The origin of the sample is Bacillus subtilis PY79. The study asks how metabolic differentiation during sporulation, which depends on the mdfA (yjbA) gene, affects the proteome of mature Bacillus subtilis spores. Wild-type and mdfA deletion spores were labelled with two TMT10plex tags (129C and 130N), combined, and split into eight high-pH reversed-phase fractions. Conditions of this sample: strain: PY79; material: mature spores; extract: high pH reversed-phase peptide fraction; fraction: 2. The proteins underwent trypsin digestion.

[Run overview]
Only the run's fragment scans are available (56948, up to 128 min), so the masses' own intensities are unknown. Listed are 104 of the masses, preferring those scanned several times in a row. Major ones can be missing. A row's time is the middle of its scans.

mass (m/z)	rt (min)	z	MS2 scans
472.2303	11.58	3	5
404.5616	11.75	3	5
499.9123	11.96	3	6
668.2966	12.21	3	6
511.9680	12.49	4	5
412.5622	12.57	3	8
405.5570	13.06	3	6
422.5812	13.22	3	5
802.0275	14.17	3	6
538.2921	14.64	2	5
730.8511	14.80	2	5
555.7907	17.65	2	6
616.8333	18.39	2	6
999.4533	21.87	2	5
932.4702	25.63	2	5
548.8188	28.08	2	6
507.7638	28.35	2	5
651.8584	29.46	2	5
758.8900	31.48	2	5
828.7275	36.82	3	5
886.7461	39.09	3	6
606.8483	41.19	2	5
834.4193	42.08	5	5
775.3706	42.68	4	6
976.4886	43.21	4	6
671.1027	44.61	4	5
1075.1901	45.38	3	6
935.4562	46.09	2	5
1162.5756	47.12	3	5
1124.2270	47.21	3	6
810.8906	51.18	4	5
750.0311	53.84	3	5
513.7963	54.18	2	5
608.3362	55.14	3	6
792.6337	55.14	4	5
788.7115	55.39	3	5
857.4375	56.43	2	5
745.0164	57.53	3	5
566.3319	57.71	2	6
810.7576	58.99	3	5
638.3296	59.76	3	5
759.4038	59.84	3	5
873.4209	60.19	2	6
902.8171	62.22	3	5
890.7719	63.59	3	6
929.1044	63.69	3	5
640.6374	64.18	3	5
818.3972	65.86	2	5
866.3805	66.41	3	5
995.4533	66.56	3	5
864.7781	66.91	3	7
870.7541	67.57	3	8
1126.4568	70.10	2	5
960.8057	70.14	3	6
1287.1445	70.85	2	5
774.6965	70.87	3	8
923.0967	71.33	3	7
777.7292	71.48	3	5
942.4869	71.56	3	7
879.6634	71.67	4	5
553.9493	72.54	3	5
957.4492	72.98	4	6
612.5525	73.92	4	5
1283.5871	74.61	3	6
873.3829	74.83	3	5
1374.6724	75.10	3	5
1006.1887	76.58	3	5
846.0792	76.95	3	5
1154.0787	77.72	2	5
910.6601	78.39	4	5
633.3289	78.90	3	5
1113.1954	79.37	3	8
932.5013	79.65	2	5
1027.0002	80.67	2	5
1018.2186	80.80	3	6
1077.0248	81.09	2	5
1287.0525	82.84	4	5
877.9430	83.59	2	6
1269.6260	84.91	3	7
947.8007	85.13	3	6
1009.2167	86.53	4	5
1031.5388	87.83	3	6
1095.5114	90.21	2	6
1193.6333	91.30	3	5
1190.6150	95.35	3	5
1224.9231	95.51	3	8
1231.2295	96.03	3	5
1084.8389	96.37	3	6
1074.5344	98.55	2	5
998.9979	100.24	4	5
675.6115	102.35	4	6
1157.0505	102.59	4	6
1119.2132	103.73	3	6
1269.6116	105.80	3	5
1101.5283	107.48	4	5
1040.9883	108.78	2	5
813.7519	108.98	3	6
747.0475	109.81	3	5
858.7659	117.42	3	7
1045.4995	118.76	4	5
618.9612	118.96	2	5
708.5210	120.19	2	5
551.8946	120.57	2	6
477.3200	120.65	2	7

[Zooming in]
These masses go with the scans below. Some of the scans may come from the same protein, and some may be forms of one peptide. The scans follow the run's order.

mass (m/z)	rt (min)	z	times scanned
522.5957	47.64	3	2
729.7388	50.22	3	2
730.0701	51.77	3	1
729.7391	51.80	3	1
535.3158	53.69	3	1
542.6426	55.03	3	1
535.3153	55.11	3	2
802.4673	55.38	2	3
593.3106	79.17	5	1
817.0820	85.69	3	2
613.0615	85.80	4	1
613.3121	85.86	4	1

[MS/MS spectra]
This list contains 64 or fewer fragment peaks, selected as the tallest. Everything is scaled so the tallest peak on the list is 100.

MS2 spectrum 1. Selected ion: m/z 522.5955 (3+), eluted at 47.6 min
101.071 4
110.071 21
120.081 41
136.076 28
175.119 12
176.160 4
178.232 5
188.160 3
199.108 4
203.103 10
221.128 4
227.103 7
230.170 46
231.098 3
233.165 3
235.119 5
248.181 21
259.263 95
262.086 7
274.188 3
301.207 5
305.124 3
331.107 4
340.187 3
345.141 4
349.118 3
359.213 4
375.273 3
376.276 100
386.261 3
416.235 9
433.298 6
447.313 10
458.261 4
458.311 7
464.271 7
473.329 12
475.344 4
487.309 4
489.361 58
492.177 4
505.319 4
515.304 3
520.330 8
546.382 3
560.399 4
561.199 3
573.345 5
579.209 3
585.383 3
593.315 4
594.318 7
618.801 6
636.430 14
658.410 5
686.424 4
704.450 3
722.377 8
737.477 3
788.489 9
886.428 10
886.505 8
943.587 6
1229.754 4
Peptide matches:
1. TENM[Oxidation]SYSTFIK[TMT6plex] (near certain)
From: ATP-dependent zinc metalloprotease FtsH (ftsH, P37476)
Fragment ions:
ion	m/z
imm. F	120.081
imm. Y	136.076
a2	203.103
whole tag	230.170
b2	231.098
int. NM[Oxidation]S-H2O	331.107
b3	345.141
int. NM[Oxidation]S	349.118
y1	376.276
y2	489.361
b4	492.177
b5-H2O	561.199
b5	579.209
y3	636.430
y4	737.477

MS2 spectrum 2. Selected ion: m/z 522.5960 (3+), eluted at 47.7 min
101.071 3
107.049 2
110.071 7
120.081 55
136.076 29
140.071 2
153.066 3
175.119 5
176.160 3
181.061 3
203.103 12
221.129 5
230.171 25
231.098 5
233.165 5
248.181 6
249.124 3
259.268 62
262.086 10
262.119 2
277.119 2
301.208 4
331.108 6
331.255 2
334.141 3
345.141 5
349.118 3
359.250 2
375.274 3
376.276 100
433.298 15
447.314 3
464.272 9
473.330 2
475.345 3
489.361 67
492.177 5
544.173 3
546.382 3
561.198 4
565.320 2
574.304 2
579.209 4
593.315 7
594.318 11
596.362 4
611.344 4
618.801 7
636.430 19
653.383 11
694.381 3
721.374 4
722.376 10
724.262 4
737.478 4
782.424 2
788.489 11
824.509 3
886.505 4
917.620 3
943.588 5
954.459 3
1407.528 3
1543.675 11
The same precursor as scan 1 and at about the same time. Shared peaks include that scan's b2, b3, b4, b5, y1, y2, y3 and y4.
Peptide matches:
1. TENM[Oxidation]SYSTFIK[TMT6plex] (near certain)
From: ATP-dependent zinc metalloprotease FtsH (ftsH, P37476)
Fragment ions:
ion	m/z
imm. F	120.081
imm. Y	136.076
a2	203.103
int. TF-CO	221.129
whole tag	230.171
b2	231.098
int. TF	249.124
int. NM[Oxidation]	262.086
int. NM[Oxidation]S-H2O	331.108
b3	345.141
int. NM[Oxidation]S	349.118
y1-NH3	359.250
y1	376.276
y2	489.361
b4	492.177
b5-H2O	561.198
b5	579.209
y3	636.430
b6-H2O	724.262
y4	737.478
y5	824.509

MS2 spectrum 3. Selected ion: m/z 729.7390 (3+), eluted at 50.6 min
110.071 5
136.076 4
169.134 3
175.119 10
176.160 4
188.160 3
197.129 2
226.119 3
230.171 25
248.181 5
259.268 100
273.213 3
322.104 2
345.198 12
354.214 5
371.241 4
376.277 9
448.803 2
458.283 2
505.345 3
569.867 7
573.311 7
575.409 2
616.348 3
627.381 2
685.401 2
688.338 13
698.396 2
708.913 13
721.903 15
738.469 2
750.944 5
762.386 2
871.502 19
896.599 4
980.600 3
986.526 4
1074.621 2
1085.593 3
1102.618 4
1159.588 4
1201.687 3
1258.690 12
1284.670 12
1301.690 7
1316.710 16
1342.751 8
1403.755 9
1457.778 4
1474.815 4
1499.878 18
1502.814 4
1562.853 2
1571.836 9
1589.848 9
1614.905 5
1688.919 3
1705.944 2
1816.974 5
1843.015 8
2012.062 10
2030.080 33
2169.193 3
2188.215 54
Peptide matches:
1. [TMT6plex]-N[Deamidated]LDDGK[TMT6plex]VDSVSVQPVR (near certain)
From: ATP-dependent zinc metalloprotease FtsH (ftsH, P37476)
Fragment ions:
ion	m/z
y1	175.119
whole tag	230.171
b1	345.198
y3-NH3	354.214
y3	371.241
b2	458.283
b3	573.311
y6	685.401
b4	688.338
y8	871.502
y9	986.526
a6	1074.621
y10	1085.593
b6	1102.618
b7	1201.687
b8	1316.710
b9	1403.755
a10	1474.815
y12	1499.878
b10	1502.814
b11-H2O	1571.836
b11	1589.848
y13	1614.905
b12	1688.919
b13	1816.974
y15	1843.015

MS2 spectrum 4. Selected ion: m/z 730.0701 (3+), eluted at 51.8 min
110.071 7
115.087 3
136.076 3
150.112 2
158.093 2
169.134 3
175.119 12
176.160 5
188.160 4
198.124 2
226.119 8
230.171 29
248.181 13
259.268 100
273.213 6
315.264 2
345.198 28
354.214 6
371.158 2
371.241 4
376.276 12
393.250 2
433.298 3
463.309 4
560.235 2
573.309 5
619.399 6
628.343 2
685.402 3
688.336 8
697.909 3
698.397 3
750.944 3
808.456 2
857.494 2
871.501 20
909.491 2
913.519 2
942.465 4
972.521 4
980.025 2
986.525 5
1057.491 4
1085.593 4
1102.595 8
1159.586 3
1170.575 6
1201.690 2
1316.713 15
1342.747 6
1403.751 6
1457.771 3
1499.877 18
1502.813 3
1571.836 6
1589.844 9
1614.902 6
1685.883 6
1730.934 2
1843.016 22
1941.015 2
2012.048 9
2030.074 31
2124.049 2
Peptide matches:
1. [TMT6plex]-N[Deamidated]LDDGK[TMT6plex]VDSVSVQPVR picked at isotope +1 (very likely)
From: ATP-dependent zinc metalloprotease FtsH (ftsH, P37476)
Fragment ions:
ion	m/z
y1-NH3	158.093
y1	175.119
whole tag	230.171
b1	345.198
y3-NH3	354.214
y3	371.241
b3	573.309
y6	685.402
b4	688.336
y8	871.501
y9	986.525
y10	1085.593
b7	1201.690
b8	1316.713
b9	1403.751
y12	1499.877
b10	1502.813
b11-H2O	1571.836
b11	1589.844
y13	1614.902
y15	1843.016

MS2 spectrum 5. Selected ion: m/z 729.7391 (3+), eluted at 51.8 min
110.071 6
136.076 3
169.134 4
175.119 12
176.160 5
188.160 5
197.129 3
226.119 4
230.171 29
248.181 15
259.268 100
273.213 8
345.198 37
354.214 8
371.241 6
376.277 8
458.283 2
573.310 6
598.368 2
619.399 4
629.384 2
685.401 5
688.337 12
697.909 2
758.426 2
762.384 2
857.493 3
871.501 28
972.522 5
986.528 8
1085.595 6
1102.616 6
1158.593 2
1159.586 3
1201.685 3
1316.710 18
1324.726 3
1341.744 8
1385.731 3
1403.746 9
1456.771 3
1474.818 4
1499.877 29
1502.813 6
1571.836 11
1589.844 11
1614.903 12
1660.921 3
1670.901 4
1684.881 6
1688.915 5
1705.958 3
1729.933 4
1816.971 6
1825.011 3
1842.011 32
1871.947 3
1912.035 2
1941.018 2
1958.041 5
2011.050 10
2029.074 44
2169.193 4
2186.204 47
The same precursor as scan 3. The peaks in common include scan 3's y1, y3, y6, y8, y9, y10, y12 and y13.
Peptide matches:
1. [TMT6plex]-N[Deamidated]LDDGK[TMT6plex]VDSVSVQPVR (near certain)
From: ATP-dependent zinc metalloprotease FtsH (ftsH, P37476)
Fragment ions:
ion	m/z
y1	175.119
whole tag	230.171
b1	345.198
y3-NH3	354.214
y3	371.241
b2	458.283
b3	573.310
y5	598.368
int. DGK[TMT6plex]V	629.384
y6	685.401
b4	688.337
y8	871.501
y9	986.528
y10	1085.595
b6	1102.616
b7	1201.685
b8	1316.710
b9-H2O	1385.731
b9	1403.746
a10	1474.818
y12	1499.877
b10	1502.813
b11-H2O	1571.836
b11	1589.844
y13	1614.903
a12	1660.921
b12-H2O	1670.901
b12	1688.915
y14	1729.933
b13	1816.971
y15-H2O	1825.011

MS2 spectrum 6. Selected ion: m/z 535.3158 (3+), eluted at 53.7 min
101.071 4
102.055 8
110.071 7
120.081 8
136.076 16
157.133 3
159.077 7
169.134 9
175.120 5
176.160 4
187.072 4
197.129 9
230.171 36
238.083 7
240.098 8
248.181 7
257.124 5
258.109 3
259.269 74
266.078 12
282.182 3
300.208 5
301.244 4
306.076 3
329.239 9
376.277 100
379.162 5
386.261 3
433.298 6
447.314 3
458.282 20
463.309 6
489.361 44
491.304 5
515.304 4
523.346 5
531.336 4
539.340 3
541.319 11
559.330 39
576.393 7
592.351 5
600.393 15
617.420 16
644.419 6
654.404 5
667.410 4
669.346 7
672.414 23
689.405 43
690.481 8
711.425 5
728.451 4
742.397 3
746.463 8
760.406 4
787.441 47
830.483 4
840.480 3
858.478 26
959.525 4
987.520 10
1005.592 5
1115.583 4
Peptide matches:
1. [TMT6plex]-VETLDAEQIK[TMT6plex] (near certain)
From: ATP-dependent zinc metalloprotease FtsH (ftsH, P37476)
Fragment ions:
ion	m/z
imm. Q	101.071
imm. E	102.055
int. DA-CO	159.077
int. DA	187.072
whole tag	230.171
int. EQ-H2O	240.098
int. EQ	258.109
a1	301.244
b1	329.239
y1	376.277
b2	458.282
y2	489.361
a3	531.336
b3-H2O	541.319
b3	559.330
y3-NH3	600.393
y3	617.420
a4	644.419
b4-H2O	654.404
b4	672.414
y4-H2O	728.451
y4	746.463
b5	787.441
a6	830.483
b6	858.478
a7	959.525
b7	987.520
b8	1115.583

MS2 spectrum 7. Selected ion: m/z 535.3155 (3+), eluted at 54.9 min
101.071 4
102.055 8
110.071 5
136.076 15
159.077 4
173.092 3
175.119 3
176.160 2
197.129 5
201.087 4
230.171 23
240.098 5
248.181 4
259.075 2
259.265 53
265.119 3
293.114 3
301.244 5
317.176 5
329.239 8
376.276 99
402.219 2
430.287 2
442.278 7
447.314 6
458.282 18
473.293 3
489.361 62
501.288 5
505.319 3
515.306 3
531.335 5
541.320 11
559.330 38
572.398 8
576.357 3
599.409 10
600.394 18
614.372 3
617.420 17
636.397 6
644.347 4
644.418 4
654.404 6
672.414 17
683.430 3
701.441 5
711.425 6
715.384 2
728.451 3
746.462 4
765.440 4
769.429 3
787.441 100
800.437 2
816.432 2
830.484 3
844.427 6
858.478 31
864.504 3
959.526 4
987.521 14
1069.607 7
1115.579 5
The same precursor as scan 6. Recurring here: that scan's b5, b6, b7, b8, y1, y2, y3 and y4.
Peptide matches:
1. [TMT6plex]-VETLDAEQIK[TMT6plex] (near certain)
From: ATP-dependent zinc metalloprotease FtsH (ftsH, P37476)
Fragment ions:
ion	m/z
imm. Q	101.071
imm. E	102.055
int. AE-CO	173.092
int. AE	201.087
whole tag	230.171
a1	301.244
b1	329.239
y1	376.276
a2	430.287
b2	458.282
y2	489.361
a3	531.335
b3-H2O	541.320
b3	559.330
y3-H2O	599.409
y3-NH3	600.394
y3	617.420
a4	644.418
b4-H2O	654.404
b4	672.414
y4-H2O	728.451
y4	746.462
b5-H2O	769.429
b5	787.441
a6	830.484
b6	858.478
a7	959.526
b7	987.521
b8	1115.579

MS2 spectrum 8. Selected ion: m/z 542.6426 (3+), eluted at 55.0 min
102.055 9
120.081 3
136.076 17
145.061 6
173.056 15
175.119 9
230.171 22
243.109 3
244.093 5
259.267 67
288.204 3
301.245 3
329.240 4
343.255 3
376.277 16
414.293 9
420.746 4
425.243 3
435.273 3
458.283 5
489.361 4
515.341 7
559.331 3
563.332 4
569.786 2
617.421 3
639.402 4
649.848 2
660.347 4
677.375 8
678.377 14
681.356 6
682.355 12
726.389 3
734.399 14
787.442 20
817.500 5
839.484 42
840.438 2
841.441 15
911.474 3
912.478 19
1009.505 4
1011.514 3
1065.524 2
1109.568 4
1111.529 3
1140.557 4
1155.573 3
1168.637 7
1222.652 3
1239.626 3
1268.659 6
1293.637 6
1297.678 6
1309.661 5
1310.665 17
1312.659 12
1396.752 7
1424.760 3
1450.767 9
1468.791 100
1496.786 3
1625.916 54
Compared with scan 6, the neutral mass is about 21.98 Da heavier. Shared peaks include that scan's b1, b2, b3, b5, y1, y2 and y3. Shifted by that mass: scan 6's b7 to 1009.505.
Peptide matches:
1. [TMT6plex]-VETLDAEQIK[TMT6plex], carrying a sodium ion in place of a proton (+21.982 Da) at an undetermined site (very likely)
From: ATP-dependent zinc metalloprotease FtsH (ftsH, P37476)
Fragment ions:
ion	m/z
imm. E	102.055
whole tag	230.171
a1	301.245
b1	329.240
y1	376.277
b2	458.283
y2	489.361
b3	559.331
y3	617.421
b5	787.442
y5	839.484
b7	1009.505
y8	1168.637
y9	1297.678
precursor	1625.916

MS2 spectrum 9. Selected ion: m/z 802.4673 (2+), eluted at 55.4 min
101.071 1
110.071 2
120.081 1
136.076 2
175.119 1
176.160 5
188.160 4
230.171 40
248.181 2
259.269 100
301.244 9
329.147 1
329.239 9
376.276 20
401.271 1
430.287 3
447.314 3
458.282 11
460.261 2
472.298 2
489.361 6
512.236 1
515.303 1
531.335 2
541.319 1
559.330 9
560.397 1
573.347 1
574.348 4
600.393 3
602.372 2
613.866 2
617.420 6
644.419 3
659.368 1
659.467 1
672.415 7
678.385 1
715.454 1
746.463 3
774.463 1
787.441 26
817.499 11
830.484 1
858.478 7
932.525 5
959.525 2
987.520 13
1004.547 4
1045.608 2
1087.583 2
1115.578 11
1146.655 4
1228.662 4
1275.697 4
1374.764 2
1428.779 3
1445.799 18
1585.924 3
Same neutral mass as scan 7, in a different charge state. The peaks in common include that scan's b5, b6, b7, b8, y1, y2, y3 and y4.
Peptide matches:
1. [TMT6plex]-VETLDAEQIK[TMT6plex] (near certain)
From: ATP-dependent zinc metalloprotease FtsH (ftsH, P37476)
Fragment ions:
ion	m/z
imm. Q	101.071
whole tag	230.171
a1	301.244
int. AEQ	329.147
b1	329.239
y1	376.276
a2	430.287
b2	458.282
y2	489.361
a3	531.335
b3-H2O	541.319
b3	559.330
y3-NH3	600.393
y3	617.420
a4	644.419
b4	672.415
y4	746.463
b5	787.441
y5	817.499
a6	830.484
b6	858.478
y6	932.525
a7	959.525
b7	987.520
y7	1045.608
a8	1087.583
b8	1115.578
y8	1146.655
b9	1228.662
y9	1275.697

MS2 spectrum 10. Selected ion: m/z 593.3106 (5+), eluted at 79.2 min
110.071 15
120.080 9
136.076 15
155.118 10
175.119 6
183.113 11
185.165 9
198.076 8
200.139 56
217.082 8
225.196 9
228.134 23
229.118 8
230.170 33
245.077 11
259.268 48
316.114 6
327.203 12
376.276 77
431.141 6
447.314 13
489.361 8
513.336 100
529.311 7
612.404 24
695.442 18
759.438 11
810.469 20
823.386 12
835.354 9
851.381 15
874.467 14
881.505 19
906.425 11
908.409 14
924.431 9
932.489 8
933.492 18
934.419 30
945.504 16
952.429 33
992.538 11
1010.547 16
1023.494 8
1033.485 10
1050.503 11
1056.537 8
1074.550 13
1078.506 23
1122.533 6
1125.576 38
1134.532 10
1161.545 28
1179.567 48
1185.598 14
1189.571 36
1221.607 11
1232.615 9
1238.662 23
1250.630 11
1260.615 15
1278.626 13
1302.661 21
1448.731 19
Peptide matches:
1. NIVAYHEGGHTVIGLVLDEADM[Oxidation]VHK[TMT6plex] (near certain)
From: ATP-dependent zinc metalloprotease FtsH (ftsH, P37476)
Fragment ions:
ion	m/z
imm. H	110.071
imm. Y	136.076
a2	200.139
int. DE-CO	217.082
b2	228.134
int. LD	229.118
whole tag	230.170
int. DE	245.077
int. DEA	316.114
b3	327.203
y1	376.276
int. DEAD	431.141
y2	513.336
y3	612.404
y4-CH4SO	695.442
y4	759.438
y5-CH4SO	810.469
y5	874.467
y6-CH4SO	881.505
b9-NH3	924.431
y6	945.504
y7-CH4SO	1010.547
y7-H2O	1056.537
y7	1074.550
b10	1078.506
y8-CH4SO	1125.576
b11-H2O	1161.545
b11	1179.567
y8	1189.571
y9-CH4SO	1238.662
a12	1250.630
b12-H2O	1260.615
b12	1278.626
y9	1302.661
b14	1448.731

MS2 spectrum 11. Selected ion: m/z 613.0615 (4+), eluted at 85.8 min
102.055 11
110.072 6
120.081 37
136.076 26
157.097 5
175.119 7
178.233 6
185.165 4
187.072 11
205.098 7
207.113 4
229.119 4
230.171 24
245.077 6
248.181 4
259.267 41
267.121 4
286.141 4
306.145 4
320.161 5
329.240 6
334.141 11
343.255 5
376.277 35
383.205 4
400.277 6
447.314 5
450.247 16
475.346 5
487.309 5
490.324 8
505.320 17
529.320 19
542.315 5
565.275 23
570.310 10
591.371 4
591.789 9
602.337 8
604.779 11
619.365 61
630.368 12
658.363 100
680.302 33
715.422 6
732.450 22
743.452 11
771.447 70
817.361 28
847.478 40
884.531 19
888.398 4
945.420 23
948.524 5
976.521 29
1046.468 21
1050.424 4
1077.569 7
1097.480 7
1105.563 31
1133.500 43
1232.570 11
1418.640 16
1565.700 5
Peptide matches:
1. [TMT6plex]-VAEEIIFGEVSTGAHN[Deamidated]DFQR (near certain)
From: ATP-dependent zinc metalloprotease FtsH (ftsH, P37476)
Fragment ions:
ion	m/z
imm. E	102.055
imm. H	110.072
imm. F	120.081
y1	175.119
int. GE	187.072
int. FG	205.098
int. EV	229.119
whole tag	230.171
int. GEV	286.141
b1	329.240
int. FGE	334.141
b2	400.277
y3	450.247
b3	529.320
y4	565.275
a4	630.368
b4	658.363
y5	680.302
a5	743.452
b5	771.447
y6	817.361
b6	884.531
y7	888.398
y8	945.420
y9	1046.468
y10	1133.500
y11	1232.570
y13	1418.640
y14	1565.700

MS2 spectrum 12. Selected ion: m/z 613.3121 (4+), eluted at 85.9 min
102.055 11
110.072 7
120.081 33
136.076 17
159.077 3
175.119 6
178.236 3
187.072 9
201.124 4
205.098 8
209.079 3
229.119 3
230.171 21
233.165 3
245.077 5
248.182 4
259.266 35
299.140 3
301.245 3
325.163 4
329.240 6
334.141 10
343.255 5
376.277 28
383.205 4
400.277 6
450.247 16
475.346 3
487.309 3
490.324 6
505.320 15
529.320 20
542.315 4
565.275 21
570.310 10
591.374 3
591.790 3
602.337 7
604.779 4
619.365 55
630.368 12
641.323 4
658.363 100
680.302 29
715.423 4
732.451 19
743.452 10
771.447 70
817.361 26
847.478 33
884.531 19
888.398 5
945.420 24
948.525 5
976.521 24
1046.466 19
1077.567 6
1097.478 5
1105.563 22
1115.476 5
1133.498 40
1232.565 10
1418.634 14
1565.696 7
Peptide matches:
1. [TMT6plex]-VAEEIIFGEVSTGAHN[Deamidated]DFQR picked at isotope +1 (very likely)
From: ATP-dependent zinc metalloprotease FtsH (ftsH, P37476)
Fragment ions:
ion	m/z
imm. E	102.055
imm. H	110.072
imm. F	120.081
int. TG	159.077
y1	175.119
int. GE	187.072
int. EV-CO	201.124
int. FG	205.098
int. EV	229.119
whole tag	230.171
a1	301.245
b1	329.240
int. FGE	334.141
b2	400.277
y3	450.247
b3	529.320
y4	565.275
a4	630.368
b4	658.363
y5	680.302
a5	743.452
b5	771.447
y6	817.361
b6	884.531
y7	888.398
y8	945.420
y9	1046.466
y10	1133.498
y11	1232.565
y13	1418.634
y14	1565.696

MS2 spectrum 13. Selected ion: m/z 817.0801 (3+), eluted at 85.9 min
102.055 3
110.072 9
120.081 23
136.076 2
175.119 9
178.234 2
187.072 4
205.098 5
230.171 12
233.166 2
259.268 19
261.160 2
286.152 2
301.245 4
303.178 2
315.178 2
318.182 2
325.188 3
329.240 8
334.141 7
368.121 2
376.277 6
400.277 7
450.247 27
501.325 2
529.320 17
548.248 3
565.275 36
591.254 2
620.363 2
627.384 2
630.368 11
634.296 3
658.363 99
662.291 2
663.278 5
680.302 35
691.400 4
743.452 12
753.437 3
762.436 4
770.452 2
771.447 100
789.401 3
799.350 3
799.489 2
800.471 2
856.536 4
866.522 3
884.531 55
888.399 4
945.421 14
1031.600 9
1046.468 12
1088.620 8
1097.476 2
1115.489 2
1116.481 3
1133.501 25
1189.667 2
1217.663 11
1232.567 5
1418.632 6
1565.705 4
Same neutral mass as scan 11, in a different charge state and at about the same time. The peaks in common include scan 11's y5, y7, y8, y9, y10, y11, y13 and y14.
Peptide matches:
1. [TMT6plex]-VAEEIIFGEVSTGAHN[Deamidated]DFQR (near certain)
From: ATP-dependent zinc metalloprotease FtsH (ftsH, P37476)
Fragment ions:
ion	m/z
imm. E	102.055
imm. H	110.072
imm. F	120.081
y1	175.119
int. GE	187.072
int. FG	205.098
whole tag	230.171
int. IF-CO	233.166
int. IF	261.160
y2-NH3	286.152
a1	301.245
y2	303.178
int. IFG	318.182
b1	329.240
int. FGE	334.141
int. HN[Deamidated]D	368.121
b2	400.277
y3	450.247
a3	501.325
b3	529.320
y4-NH3	548.248
y4	565.275
a4	630.368
b4	658.363
y5-H2O	662.291
y5-NH3	663.278
y5	680.302
a5	743.452
b5-H2O	753.437
b5	771.447
y6-H2O	799.350
a6	856.536
b6-H2O	866.522
b6	884.531
y7	888.399
y8	945.421
b7	1031.600
y9	1046.468
b8	1088.620
y10-H2O	1115.489
y10-NH3	1116.481
y10	1133.501
a9	1189.667
b9	1217.663
y11	1232.567
y13	1418.632
y14	1565.705

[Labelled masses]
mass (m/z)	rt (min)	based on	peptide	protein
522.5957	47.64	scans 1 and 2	TENM[Oxidation]SYSTFIK[TMT6plex]	ftsH
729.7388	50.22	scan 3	[TMT6plex]-N[Deamidated]LDDGK[TMT6plex]VDSVSVQPVR	ftsH
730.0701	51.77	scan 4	[TMT6plex]-N[Deamidated]LDDGK[TMT6plex]VDSVSVQPVR picked at isotope +1	ftsH
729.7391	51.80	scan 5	[TMT6plex]-N[Deamidated]LDDGK[TMT6plex]VDSVSVQPVR	ftsH
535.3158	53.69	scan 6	[TMT6plex]-VETLDAEQIK[TMT6plex]	ftsH
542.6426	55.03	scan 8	[TMT6plex]-VETLDAEQIK[TMT6plex], carrying a sodium ion in place of a proton (+21.982 Da) at an undetermined site	ftsH
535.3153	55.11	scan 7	[TMT6plex]-VETLDAEQIK[TMT6plex]	ftsH
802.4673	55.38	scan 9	[TMT6plex]-VETLDAEQIK[TMT6plex]	ftsH
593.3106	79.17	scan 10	NIVAYHEGGHTVIGLVLDEADM[Oxidation]VHK[TMT6plex]	ftsH
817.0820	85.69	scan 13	[TMT6plex]-VAEEIIFGEVSTGAHN[Deamidated]DFQR	ftsH
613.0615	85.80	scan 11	[TMT6plex]-VAEEIIFGEVSTGAHN[Deamidated]DFQR	ftsH
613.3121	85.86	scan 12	[TMT6plex]-VAEEIIFGEVSTGAHN[Deamidated]DFQR picked at isotope +1	ftsH

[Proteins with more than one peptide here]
- Scans 1, 2, 3, 4, 5, 6, 7, 8, 9, 10, 11, 12 and 13: 5 peptides of ATP-dependent zinc metalloprotease FtsH (ftsH, P37476). These scans cover residues 32-58, 418-442, 483-502 and 589-598 of its 637 residues.